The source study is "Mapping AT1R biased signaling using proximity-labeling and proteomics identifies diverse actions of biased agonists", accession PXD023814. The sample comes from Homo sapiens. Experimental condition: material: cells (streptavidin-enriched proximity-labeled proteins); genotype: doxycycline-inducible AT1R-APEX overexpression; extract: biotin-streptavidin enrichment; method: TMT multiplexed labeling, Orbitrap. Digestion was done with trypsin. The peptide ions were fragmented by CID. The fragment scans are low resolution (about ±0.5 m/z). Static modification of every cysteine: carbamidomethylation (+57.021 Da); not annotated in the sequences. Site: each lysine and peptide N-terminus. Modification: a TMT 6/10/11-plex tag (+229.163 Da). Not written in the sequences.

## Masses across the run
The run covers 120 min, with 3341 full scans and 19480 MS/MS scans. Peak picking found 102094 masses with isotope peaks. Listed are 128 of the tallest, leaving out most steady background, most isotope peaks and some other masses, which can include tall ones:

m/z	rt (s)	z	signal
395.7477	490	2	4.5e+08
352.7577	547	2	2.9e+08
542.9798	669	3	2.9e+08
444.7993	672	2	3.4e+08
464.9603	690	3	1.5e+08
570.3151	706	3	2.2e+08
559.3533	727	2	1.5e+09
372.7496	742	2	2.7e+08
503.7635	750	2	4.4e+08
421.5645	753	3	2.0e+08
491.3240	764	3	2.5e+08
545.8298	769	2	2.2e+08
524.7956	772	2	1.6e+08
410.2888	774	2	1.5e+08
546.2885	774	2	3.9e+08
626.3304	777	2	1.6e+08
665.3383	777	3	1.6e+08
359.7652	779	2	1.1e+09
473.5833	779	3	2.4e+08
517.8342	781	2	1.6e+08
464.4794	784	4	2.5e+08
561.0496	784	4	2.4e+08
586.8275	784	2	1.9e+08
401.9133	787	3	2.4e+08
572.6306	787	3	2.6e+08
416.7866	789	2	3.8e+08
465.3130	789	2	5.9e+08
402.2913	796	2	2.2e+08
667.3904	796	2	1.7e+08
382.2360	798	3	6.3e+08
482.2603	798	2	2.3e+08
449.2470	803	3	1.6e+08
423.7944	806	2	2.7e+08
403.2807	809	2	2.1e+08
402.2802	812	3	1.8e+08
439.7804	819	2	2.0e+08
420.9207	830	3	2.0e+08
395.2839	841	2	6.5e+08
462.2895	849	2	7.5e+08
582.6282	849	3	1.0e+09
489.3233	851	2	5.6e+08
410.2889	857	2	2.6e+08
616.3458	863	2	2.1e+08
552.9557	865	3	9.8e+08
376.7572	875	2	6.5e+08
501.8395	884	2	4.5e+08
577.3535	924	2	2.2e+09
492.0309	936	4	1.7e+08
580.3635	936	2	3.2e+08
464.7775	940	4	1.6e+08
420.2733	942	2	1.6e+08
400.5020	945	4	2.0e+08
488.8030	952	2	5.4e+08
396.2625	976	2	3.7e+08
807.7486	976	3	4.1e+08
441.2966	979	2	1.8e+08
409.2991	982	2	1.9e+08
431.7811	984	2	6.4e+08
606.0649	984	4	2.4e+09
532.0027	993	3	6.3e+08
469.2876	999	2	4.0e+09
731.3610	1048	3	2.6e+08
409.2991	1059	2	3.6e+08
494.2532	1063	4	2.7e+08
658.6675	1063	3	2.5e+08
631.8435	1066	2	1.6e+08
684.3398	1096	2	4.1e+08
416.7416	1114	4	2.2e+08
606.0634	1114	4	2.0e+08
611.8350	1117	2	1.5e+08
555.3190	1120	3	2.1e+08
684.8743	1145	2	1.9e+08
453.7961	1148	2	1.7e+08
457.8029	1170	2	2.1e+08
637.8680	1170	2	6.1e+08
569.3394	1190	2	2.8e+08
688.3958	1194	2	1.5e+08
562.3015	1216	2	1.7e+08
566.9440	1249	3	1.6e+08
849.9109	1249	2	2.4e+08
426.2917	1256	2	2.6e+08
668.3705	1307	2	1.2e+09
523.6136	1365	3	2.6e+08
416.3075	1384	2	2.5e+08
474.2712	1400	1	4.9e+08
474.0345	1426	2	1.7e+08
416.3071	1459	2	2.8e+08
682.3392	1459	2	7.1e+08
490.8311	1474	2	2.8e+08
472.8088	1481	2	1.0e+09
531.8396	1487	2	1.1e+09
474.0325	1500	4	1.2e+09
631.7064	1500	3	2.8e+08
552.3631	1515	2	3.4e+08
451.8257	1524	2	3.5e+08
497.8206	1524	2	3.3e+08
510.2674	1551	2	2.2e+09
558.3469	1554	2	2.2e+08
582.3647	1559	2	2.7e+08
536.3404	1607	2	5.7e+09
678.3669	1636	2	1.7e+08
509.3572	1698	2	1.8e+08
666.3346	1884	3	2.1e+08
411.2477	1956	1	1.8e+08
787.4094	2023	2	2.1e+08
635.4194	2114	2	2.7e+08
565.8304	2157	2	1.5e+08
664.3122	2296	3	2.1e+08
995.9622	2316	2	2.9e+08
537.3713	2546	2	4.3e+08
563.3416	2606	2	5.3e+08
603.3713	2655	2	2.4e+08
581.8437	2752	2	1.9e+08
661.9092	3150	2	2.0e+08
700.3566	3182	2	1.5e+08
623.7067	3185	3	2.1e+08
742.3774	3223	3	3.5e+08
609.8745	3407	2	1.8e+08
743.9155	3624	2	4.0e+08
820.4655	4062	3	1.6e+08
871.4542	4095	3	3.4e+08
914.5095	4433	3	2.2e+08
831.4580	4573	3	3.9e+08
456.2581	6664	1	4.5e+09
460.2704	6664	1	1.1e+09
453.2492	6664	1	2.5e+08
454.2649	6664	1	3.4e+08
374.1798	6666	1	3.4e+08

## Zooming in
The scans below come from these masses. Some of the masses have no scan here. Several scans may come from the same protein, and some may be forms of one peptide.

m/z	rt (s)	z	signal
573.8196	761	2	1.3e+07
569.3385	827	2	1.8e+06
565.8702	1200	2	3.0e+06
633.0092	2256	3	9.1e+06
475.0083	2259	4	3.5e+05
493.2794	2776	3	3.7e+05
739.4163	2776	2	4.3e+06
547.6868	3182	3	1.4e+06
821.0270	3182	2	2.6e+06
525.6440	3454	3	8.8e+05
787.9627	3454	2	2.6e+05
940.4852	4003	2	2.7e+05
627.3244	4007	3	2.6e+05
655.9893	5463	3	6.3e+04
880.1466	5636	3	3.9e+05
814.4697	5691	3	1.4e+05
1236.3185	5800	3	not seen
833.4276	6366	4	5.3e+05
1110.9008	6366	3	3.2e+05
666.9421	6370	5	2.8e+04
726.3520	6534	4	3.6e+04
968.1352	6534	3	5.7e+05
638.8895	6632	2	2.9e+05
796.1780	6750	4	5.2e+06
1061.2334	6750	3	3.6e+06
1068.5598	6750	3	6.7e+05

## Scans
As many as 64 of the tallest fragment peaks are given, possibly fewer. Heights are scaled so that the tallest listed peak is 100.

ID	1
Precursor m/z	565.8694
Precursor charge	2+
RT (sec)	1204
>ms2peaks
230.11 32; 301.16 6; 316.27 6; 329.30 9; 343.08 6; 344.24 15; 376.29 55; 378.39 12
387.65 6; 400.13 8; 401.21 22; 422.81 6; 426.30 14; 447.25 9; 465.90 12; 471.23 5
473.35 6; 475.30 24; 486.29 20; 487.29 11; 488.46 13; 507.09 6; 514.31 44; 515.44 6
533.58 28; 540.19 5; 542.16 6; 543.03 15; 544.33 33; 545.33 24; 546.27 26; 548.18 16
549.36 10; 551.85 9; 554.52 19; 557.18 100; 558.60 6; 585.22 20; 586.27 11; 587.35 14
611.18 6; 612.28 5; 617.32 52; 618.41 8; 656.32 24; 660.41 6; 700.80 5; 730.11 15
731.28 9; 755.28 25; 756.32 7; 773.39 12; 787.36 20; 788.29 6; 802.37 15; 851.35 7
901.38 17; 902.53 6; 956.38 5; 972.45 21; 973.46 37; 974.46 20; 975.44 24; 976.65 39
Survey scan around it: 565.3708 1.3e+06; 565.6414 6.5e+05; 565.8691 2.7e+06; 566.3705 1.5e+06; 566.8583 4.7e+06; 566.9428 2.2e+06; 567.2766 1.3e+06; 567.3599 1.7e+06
Putative peptide: NGIAAVK, 99%
Protein: Acetyl-CoA carboxylase 1 (ACACA, Q13085) (or a close relative)
Peaks accounted for:
316.27  a1
344.24  b1
376.29  y1
401.21  b2
475.30  y2
486.29  a3
514.31  b3
515.44  b3 13C
546.27  y3
557.18  precursor-H2O^2
585.22  b4
617.32  y4
618.41  y4 13C
656.32  b5
755.28  b6
756.32  b6 13C
787.36  y6
788.29  y6 13C

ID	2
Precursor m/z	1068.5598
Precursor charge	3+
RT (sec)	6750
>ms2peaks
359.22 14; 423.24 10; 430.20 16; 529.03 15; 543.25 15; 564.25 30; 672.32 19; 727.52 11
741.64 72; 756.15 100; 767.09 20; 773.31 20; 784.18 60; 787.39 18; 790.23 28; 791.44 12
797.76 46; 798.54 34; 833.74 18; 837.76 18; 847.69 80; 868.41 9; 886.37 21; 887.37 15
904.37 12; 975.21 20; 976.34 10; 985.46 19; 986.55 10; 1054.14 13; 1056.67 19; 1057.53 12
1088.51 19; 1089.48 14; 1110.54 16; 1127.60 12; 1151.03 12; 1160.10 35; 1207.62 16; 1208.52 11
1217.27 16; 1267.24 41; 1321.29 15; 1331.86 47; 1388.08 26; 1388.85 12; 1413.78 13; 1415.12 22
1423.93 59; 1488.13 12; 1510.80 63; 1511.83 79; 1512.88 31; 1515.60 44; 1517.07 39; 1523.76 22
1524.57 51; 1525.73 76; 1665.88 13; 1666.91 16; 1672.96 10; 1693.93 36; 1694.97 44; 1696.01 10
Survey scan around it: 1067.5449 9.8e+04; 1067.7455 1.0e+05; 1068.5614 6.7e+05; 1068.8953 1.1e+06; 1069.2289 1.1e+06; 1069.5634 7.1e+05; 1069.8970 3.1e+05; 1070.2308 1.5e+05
Putative peptide: no peptide assigned

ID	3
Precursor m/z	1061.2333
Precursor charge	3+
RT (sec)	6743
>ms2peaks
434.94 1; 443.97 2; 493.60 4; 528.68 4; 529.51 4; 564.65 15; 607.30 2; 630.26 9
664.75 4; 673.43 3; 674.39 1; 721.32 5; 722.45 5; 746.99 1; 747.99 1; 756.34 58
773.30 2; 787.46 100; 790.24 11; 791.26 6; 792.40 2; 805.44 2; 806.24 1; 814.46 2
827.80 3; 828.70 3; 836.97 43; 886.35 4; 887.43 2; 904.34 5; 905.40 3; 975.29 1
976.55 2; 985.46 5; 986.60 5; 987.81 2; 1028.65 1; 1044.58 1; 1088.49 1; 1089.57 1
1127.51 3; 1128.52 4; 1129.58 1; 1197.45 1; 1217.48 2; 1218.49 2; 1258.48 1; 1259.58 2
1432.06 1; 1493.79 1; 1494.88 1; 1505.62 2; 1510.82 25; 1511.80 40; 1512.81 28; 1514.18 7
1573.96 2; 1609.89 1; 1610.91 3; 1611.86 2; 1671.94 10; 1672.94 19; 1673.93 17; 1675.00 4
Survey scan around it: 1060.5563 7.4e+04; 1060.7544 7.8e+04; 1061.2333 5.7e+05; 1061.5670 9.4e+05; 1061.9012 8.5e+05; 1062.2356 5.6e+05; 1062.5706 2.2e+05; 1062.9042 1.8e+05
Putative peptide: EAIETIVAAMSNLVPPVELANPENQFR, 99%
Protein: Guanine nucleotide-binding protein G(s) subunit alpha isoforms short (GNAS, P63092)
Peaks accounted for:
564.65  b9^2 or y4
630.26  b10^2
756.34  y13^2
790.24  y6
791.26  y6 13C
805.44  y14^2
904.34  y7
905.40  y7 13C
985.46  b7
1127.51  b9
1510.82  y13
1671.94  b14

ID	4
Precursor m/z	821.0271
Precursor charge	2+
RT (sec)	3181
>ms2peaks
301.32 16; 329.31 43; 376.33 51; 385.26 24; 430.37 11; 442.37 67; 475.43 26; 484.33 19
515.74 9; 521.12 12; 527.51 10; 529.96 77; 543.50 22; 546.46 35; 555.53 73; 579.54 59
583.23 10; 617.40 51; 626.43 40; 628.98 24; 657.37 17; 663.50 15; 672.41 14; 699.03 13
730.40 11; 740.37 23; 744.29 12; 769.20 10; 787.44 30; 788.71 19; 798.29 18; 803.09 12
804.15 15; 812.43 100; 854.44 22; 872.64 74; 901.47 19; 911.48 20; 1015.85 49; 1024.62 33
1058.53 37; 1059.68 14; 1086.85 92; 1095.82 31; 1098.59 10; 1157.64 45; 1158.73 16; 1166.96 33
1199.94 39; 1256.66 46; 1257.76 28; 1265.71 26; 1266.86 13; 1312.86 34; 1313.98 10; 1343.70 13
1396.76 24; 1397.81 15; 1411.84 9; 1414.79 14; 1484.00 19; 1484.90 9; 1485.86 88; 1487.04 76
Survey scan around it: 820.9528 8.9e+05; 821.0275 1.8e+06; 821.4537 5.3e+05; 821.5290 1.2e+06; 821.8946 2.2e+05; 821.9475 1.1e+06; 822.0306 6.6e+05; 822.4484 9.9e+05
Compared with scan 1, the neutral mass is about 510.32 Da heavier. Recurring here: that scan's y1, y2, y3, y4 and y6. Shifted by that mass: scan 1's b1 to 854.44 (b6 here), b2 to 911.48 (b7 here), b3 to 1024.62 (b8 here), b4 to 1095.82 (b9 here), b5 to 1166.96 (b10 here).
Putative peptide: VLIANNGIAAVK, 99%
Protein: Acetyl-CoA carboxylase 1 (ACACA, Q13085) (or a close relative)
Peaks accounted for:
301.32  a1
329.31  b1
376.33  y1
442.37  b2
475.43  y2
527.51  a3
546.46  y3
555.53  b3
617.40  y4
626.43  b4
730.40  y5
740.37  b5
787.44  y6
812.43  precursor-H2O^2
854.44  b6
901.47  y7
911.48  b7
1015.85  y8
1024.62  b8
1086.85  y9
1095.82  b9
1166.96  b10
1199.94  y10
1265.71  b11
1266.86  b11 13C
1312.86  y11
1313.98  y11 13C

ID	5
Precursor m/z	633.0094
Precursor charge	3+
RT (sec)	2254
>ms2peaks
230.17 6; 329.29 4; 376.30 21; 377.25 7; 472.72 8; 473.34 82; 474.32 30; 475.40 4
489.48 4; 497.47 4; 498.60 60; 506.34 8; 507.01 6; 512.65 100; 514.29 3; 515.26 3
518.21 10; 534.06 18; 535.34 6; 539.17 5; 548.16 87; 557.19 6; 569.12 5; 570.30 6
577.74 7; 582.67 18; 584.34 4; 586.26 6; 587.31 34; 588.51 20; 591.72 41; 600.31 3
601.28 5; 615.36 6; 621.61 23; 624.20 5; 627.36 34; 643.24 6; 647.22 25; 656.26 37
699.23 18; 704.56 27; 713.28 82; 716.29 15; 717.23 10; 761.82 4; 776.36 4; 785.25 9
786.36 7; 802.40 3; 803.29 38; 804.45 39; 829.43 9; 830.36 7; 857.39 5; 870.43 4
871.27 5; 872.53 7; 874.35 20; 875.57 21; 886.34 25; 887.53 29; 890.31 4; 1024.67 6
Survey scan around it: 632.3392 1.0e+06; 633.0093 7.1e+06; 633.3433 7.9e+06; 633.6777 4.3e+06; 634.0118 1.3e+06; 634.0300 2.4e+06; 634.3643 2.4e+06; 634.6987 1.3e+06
Putative peptide: VWAGWGHASENPK, 99%
Protein: Acetyl-CoA carboxylase 1 (ACACA, Q13085) (or a close relative)
Peaks accounted for:
376.30  y1
377.25  y1 13C
473.34  y2
474.32  y2 13C
506.34  y7^2
512.65  b7^2
548.16  b8^2
570.30  y3-NH3
582.67  b9-H2O^2 or b9-NH3^2
586.26  b3
587.31  y3
591.72  b9^2
643.24  b4
656.26  y10^2 or b10^2
699.23  y4-NH3
713.28  b11^2
716.29  y4
785.25  y12^2 or y5-H2O
803.29  y5
829.43  b5
857.39  y6-NH3
874.35  y6
886.34  b6

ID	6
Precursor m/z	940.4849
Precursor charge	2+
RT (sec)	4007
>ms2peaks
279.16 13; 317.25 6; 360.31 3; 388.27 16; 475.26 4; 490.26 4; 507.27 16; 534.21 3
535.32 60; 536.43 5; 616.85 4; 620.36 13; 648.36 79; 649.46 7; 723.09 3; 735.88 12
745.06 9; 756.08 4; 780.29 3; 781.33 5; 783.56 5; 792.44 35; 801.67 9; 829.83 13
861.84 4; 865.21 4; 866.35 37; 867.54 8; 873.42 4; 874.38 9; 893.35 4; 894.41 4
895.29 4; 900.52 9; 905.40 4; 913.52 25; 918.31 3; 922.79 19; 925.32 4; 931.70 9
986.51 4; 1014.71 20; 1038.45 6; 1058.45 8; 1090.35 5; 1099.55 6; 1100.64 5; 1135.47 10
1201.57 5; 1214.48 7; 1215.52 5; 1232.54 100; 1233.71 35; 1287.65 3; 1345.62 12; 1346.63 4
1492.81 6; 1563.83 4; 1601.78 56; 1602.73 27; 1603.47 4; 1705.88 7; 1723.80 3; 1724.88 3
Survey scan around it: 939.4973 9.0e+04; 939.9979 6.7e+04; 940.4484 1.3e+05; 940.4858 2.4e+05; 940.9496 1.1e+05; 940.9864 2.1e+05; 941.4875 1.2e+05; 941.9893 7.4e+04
Putative peptide: SAFLPPGDFLVCGDR, 99%
Protein: tRNA (34-2'-O)-methyltransferase regulator WDR6 (WDR6, Q9NNW5)
Peaks accounted for:
317.25  b1
360.31  a2
388.27  b2
490.26  y4-NH3
507.27  a3
535.32  b3
536.43  b3 13C
616.85  y11^2
620.36  a4
648.36  b4
649.46  b4 13C
866.35  y7
867.54  y7 13C
931.70  precursor-H2O^2
986.51  a8
1014.71  b8
1038.45  y9
1135.47  y10
1214.48  y11-H2O
1232.54  y11
1233.71  y11 13C
1345.62  y12
1346.63  y12 13C
1492.81  y13
1563.83  y14
1705.88  b14

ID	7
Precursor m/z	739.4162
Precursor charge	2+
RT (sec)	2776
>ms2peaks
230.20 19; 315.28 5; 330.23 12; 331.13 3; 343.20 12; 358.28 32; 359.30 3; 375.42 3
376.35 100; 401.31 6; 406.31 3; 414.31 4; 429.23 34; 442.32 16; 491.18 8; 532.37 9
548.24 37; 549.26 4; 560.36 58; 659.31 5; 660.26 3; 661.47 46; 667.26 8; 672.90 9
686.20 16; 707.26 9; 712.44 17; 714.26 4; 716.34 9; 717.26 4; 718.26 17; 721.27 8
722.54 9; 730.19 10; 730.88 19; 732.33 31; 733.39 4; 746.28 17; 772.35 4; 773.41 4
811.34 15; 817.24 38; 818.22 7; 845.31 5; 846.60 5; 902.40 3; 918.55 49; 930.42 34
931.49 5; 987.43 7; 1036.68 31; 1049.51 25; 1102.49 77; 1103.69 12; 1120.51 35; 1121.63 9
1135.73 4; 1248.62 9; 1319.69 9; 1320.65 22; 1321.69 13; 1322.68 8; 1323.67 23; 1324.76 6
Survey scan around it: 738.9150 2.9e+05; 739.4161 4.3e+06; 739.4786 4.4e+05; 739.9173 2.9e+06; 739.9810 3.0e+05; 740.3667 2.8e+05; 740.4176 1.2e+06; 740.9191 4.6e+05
Putative peptide: QAMWALGDK, 99%
Protein: Acetyl-CoA carboxylase 1 (ACACA, Q13085)
Peaks accounted for:
330.23  a1
358.28  b1 or y1-H2O
376.35  y1
401.31  a2
429.23  b2
491.18  y2
532.37  a3
548.24  y3
549.26  y3 13C
560.36  b3
661.47  y4
714.26  y5-H2O
718.26  a4
730.19  precursor-H2O^2
732.33  y5
733.39  y5 13C
746.28  b4
817.24  b5
818.22  b5 13C
902.40  a6
918.55  y6
930.42  b6
931.49  b6 13C
987.43  b7
1049.51  y7
1102.49  b8
1103.69  b8 13C
1120.51  y8
1121.63  y8 13C

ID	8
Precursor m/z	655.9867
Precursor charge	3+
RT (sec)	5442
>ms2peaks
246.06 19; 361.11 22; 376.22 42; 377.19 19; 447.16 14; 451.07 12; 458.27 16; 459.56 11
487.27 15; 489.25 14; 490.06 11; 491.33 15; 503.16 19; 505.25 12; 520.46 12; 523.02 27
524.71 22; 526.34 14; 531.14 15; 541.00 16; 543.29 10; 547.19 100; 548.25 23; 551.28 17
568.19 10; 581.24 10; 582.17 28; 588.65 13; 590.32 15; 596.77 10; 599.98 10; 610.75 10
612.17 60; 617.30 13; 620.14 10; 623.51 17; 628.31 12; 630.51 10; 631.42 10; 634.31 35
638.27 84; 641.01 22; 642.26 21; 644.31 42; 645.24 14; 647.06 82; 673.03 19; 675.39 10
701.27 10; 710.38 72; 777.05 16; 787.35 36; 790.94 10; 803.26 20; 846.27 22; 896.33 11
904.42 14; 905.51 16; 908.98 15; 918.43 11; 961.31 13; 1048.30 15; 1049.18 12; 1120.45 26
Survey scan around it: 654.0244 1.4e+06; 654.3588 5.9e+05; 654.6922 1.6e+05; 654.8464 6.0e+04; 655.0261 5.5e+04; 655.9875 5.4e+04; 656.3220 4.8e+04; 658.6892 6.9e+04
Putative peptide: SGLWNMSDWIWDAR, 99%
Protein: tRNA (34-2'-O)-methyltransferase regulator WDR6 (WDR6, Q9NNW5)
Peaks accounted for:
246.06  y2
361.11  y3
487.27  b3
503.16  b7^2
524.71  y8^2
547.19  y4
548.25  y4 13C
590.32  y9^2
638.27  y10-H2O^2
642.26  y5-H2O
647.06  y10^2
701.27  b10-H2O^2
710.38  b10^2
787.35  b5
803.26  b11^2
846.27  y6
896.33  b13^2
918.43  b6
961.31  y7
1120.45  b8

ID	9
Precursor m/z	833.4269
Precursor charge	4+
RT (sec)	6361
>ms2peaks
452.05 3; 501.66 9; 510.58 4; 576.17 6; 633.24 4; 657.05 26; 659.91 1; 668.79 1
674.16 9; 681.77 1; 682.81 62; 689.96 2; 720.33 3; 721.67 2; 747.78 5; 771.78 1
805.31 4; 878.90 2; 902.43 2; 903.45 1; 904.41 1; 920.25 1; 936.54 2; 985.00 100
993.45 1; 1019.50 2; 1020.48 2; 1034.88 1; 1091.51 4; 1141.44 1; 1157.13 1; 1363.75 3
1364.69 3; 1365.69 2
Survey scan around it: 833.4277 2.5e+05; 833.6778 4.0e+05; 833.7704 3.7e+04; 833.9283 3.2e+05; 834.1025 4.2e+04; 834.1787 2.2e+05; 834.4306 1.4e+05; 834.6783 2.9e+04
Putative peptide: VDYILSVMNVPDFDFPPEFYEHAK, 90%
Protein: Guanine nucleotide-binding protein G(s) subunit alpha isoforms short (GNAS, P63092)
Peaks accounted for:
657.05  y14^3
674.16  y9^2
682.81  b10^2
720.33  b4
878.90  y12^2
1019.50  b7
1020.48  b7 13C
1091.51  y16^2
1363.75  b10

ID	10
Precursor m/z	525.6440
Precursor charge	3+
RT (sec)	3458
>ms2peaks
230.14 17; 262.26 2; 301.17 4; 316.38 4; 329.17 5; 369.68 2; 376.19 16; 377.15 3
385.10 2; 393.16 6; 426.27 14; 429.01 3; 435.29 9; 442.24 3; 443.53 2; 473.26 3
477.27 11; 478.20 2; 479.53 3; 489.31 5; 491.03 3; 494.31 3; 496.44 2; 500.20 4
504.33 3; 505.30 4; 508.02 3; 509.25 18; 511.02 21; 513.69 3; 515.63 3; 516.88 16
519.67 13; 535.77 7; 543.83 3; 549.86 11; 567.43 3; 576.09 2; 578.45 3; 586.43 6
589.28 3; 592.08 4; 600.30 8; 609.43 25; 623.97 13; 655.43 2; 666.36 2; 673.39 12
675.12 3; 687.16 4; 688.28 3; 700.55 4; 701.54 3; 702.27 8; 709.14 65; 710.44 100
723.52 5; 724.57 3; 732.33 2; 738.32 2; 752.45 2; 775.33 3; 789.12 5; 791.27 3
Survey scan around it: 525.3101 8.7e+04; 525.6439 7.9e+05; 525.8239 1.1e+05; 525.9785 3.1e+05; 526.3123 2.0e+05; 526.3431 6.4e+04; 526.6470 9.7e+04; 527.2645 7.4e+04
Putative peptide: VLTSGIFETK with a sodium ion in place of a proton (+21.982 Da) (unlocalised), 90%
Protein: Guanine nucleotide-binding protein G(s) subunit alpha isoforms short (GNAS, P63092)
Peaks accounted for:
301.17  a1
329.17  b1
376.19  y1
377.15  y1 13C
442.24  b2
477.27  y2
478.20  y2 13C
516.88  y7^2
519.67  precursor-H2O^3
549.86  b8^2
623.97  y9^2
775.33  y4

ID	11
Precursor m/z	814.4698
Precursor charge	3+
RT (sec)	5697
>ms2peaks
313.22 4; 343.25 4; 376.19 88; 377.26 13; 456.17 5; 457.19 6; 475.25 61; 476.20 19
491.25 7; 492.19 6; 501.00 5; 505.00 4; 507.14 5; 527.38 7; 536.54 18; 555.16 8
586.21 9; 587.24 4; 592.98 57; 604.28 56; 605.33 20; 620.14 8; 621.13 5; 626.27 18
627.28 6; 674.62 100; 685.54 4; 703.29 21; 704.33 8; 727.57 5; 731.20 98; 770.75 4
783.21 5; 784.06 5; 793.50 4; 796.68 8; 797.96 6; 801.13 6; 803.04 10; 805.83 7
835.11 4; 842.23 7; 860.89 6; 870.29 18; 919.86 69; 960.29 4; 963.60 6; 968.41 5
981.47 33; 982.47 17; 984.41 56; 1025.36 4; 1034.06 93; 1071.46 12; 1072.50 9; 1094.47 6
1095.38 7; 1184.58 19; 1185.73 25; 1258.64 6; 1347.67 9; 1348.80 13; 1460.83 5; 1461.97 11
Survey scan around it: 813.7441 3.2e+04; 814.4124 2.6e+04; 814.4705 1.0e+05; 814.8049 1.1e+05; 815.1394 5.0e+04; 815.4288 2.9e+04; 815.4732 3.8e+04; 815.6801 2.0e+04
Putative peptide: LLAVTDTGALYLYDVEVK, 99%
Protein: tRNA (34-2'-O)-methyltransferase regulator WDR6 (WDR6, Q9NNW5)
Peaks accounted for:
343.25  b1
376.19  y1
377.26  y1 13C
456.17  b2
457.19  y2-H2O
475.25  y2
476.20  y2 13C
491.25  y6^2
536.54  b9^2
586.21  y3-H2O
592.98  b10^2
604.28  y3
605.33  y3 13C
626.27  b4
627.28  b4 13C
674.62  b11^2
703.29  y4
704.33  y4 13C
731.20  b12^2
860.89  b14-H2O^2
870.29  b14^2
919.86  b15^2
981.47  y6
984.41  b16^2
1034.06  b17^2
1071.46  b9
1072.50  b9 13C
1094.47  y7
1184.58  b10
1347.67  b11
1460.83  b12

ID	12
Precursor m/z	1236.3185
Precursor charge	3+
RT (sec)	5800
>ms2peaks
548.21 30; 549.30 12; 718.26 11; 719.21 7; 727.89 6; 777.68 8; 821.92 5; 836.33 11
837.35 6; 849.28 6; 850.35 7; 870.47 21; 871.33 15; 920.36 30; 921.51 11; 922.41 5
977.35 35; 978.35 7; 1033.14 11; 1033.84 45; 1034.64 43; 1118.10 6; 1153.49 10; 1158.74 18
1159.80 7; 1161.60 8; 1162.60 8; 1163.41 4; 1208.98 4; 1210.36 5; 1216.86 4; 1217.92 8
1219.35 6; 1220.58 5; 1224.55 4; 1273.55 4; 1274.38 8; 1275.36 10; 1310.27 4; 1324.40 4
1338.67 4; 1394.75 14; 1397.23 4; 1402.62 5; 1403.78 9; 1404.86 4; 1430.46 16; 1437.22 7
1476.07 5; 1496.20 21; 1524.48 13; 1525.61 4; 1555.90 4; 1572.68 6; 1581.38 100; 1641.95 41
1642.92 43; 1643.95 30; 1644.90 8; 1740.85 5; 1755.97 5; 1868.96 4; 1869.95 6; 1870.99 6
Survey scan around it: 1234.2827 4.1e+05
Putative peptide: LQVEHPCTEMVADVNLPAAQLQIAMGIPLYR, 99%
Protein: Acetyl-CoA carboxylase 1 (ACACA, Q13085)
Peaks accounted for:
548.21  y4
549.30  y4 13C
718.26  y6
727.89  b10^2
836.33  b5
837.35  b5 13C
849.28  y7
870.47  b13^2
920.36  y8
921.51  y8 13C
977.35  b15^2
1033.84  b16^2
1153.49  b19^2
1161.60  y10
1273.55  b21^2
1402.62  y12
1496.20  y27-NH3^2 or y27-H2O^2
1641.95  y15
1642.92  y15 13C
1868.96  y17

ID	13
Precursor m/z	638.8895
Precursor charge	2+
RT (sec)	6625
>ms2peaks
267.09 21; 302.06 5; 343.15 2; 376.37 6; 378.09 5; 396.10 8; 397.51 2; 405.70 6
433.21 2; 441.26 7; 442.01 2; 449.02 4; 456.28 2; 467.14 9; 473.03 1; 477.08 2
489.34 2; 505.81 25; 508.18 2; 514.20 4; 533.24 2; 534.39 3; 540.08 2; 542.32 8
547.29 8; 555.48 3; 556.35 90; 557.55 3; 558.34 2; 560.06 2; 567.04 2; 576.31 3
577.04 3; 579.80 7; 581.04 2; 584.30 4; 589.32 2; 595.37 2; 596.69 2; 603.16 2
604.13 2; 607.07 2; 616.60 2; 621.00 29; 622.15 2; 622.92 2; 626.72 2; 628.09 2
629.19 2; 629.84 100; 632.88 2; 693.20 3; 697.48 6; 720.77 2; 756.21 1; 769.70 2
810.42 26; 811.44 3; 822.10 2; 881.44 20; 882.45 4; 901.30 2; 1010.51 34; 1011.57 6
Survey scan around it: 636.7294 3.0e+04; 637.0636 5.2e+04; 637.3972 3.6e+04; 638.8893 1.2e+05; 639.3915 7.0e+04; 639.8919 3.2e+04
Putative peptide: ILQLLAETF, 99%
Protein: tRNA (34-2'-O)-methyltransferase regulator WDR6 (WDR6, Q9NNW5)
Peaks accounted for:
267.09  y2
378.09  y3-H2O
396.10  y3
456.28  b2
467.14  y4
556.35  a3
584.30  b3
629.84  precursor-H2O^2
697.48  b4
810.42  b5
811.44  b5 13C
881.44  b6
882.45  b6 13C
1010.51  b7
1011.57  b7 13C

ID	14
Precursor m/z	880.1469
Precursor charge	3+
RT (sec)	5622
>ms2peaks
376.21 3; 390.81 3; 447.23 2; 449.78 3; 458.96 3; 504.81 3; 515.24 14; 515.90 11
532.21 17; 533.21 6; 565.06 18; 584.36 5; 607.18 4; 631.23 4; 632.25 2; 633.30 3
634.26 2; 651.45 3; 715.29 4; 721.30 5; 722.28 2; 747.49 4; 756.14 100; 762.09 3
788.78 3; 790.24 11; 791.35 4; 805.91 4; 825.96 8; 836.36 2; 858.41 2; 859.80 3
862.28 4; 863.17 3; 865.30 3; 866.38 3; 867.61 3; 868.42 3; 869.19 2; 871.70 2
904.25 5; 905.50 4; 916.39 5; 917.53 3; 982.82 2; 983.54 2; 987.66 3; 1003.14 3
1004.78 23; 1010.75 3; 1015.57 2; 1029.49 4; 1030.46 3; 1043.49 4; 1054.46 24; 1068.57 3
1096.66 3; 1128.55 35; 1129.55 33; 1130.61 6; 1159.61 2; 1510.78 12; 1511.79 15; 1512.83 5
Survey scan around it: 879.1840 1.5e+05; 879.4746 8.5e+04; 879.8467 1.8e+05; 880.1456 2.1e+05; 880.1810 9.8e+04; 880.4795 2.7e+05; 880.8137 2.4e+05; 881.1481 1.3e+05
Compared with scan 3, the neutral mass is about 543.26 Da lighter. Shared peaks include that scan's y6, y7, y13 and y13^2. Moved by the same mass: that scan's b9 to 584.36 (b4 here), b14 to 1128.55 (b9 here).
Putative peptide: IVAAMSNLVPPVELANPENQFR, 90%
Protein: Guanine nucleotide-binding protein G(s) subunit alpha isoforms short (GNAS, P63092)
Peaks accounted for:
515.24  b8^2
565.06  b9^2
584.36  b4
715.29  b5
756.14  y13^2
790.24  y6
791.35  y6 13C
904.25  y7
916.39  b7
917.53  b7 13C
1029.49  b8
1030.46  b8 13C
1054.46  y19-H2O^2
1128.55  b9
1510.78  y13

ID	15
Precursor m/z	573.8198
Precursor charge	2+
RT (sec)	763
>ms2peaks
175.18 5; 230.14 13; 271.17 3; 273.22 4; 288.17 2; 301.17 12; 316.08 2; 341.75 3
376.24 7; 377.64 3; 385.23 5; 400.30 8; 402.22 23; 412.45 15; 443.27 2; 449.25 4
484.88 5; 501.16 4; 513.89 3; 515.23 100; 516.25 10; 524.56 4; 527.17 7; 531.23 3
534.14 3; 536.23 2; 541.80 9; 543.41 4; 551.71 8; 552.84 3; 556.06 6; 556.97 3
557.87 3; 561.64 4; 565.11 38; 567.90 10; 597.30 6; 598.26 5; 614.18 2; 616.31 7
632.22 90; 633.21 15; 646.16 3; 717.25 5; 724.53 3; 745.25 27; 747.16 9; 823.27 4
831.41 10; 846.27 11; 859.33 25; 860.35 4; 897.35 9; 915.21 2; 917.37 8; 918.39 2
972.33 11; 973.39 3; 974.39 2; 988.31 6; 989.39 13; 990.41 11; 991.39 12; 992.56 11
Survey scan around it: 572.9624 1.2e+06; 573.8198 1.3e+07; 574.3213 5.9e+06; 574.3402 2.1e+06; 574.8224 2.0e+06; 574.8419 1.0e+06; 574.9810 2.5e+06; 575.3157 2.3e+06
Putative peptide: AVDTENIR, 99%
Protein: Guanine nucleotide-binding protein G(s) subunit alpha isoforms short (GNAS, P63092) (or a close relative)
Peaks accounted for:
175.18  y1
271.17  y2-NH3
273.22  a1
288.17  y2
301.17  b1
400.30  b2
402.22  y3
515.23  b3
516.25  b3 13C
531.23  y4
565.11  precursor-H2O^2
614.18  y5-H2O
616.31  b4
632.22  y5
633.21  y5 13C
745.25  b5
747.16  y6
831.41  a6
846.27  y7
859.33  b6
860.35  b6 13C
972.33  b7
973.39  b7 13C

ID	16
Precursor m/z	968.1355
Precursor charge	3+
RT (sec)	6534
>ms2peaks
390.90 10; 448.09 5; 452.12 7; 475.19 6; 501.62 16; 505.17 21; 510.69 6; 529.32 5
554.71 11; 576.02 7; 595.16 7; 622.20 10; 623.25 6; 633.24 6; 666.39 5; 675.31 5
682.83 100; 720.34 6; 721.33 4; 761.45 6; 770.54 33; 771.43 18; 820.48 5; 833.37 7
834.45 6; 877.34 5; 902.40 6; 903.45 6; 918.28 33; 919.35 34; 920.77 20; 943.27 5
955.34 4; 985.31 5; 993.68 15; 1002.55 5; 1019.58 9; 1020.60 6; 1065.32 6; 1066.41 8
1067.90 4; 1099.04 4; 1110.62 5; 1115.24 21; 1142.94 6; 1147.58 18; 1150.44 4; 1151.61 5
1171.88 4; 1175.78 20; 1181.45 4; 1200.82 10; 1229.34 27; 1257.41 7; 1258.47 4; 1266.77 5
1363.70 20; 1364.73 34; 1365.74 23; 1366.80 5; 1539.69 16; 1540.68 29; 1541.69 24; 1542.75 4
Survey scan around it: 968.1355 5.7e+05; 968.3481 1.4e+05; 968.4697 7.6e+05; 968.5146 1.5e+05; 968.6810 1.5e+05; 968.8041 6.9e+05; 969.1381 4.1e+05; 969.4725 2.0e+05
Compared with scan 9, this peptide measures about 428.29 Da lighter. The peaks in common include scan 9's b4, b7, b10 and b10^2.
Putative peptide: VDYILSVMNVPDFDFPPEFYEH, 99%
Protein: Guanine nucleotide-binding protein G(s) subunit alpha isoforms short (GNAS, P63092)
Peaks accounted for:
448.09  y3
595.16  y4
682.83  b10^2
720.34  b4
770.54  y12^2
833.37  b5
918.28  y7
919.35  b14^2
1019.58  b7
1020.60  b7 13C
1065.32  y8
1150.44  b8
1363.70  b10
1539.69  y12

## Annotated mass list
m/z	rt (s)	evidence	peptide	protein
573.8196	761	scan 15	AVDTENIR	GNAS (or a close relative)
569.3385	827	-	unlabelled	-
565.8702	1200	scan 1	NGIAAVK	ACACA (or a close relative)
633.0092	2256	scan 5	VWAGWGHASENPK	ACACA (or a close relative)
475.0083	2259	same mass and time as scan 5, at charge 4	VWAGWGHASENPK	ACACA (or a close relative)
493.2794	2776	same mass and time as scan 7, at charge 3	QAMWALGDK	ACACA
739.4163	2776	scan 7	QAMWALGDK	ACACA
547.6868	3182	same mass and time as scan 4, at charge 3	VLIANNGIAAVK	ACACA (or a close relative)
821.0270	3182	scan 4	VLIANNGIAAVK	ACACA (or a close relative)
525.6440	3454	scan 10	VLTSGIFETK with a sodium ion in place of a proton (+21.982 Da) (unlocalised)	GNAS
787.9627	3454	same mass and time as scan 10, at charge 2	VLTSGIFETK with a sodium ion in place of a proton (+21.982 Da) (unlocalised)	GNAS
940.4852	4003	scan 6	SAFLPPGDFLVCGDR	WDR6
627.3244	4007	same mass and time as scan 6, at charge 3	SAFLPPGDFLVCGDR	WDR6
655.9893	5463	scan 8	SGLWNMSDWIWDAR	WDR6
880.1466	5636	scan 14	IVAAMSNLVPPVELANPENQFR	GNAS
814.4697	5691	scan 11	LLAVTDTGALYLYDVEVK	WDR6
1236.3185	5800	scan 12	LQVEHPCTEMVADVNLPAAQLQIAMGIPLYR	ACACA
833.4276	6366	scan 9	VDYILSVMNVPDFDFPPEFYEHAK	GNAS
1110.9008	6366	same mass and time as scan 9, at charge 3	VDYILSVMNVPDFDFPPEFYEHAK	GNAS
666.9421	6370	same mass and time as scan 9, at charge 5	VDYILSVMNVPDFDFPPEFYEHAK	GNAS
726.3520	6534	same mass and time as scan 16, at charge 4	VDYILSVMNVPDFDFPPEFYEH	GNAS
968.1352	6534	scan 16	VDYILSVMNVPDFDFPPEFYEH	GNAS
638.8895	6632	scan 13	ILQLLAETF	WDR6
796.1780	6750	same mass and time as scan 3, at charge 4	EAIETIVAAMSNLVPPVELANPENQFR	GNAS
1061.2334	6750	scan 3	EAIETIVAAMSNLVPPVELANPENQFR	GNAS
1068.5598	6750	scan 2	unlabelled	-

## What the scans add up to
- Scans 1, 4, 5, 7 and 12: 5 peptides of Acetyl-CoA carboxylase 1 (ACACA, Q13085). These scans cover residues 121-132, 205-217, 235-243 and 442-472 of its 2346 residues. 3 of the peptides could also come from a close relative.
- Scans 3, 9, 10, 14, 15 and 16: 6 peptides of Guanine nucleotide-binding protein G(s) subunit alpha isoforms short (GNAS, P63092). These scans cover residues 101-151, 202-211 and 366-373 of its 394 residues. 1 of the peptides could also come from a close relative.
- Scans 6, 8, 11 and 13: 4 peptides of tRNA (34-2'-O)-methyltransferase regulator WDR6 (WDR6, Q9NNW5). These scans cover residues 110-123, 362-379, 497-511 and 899-907 of its 1121 residues.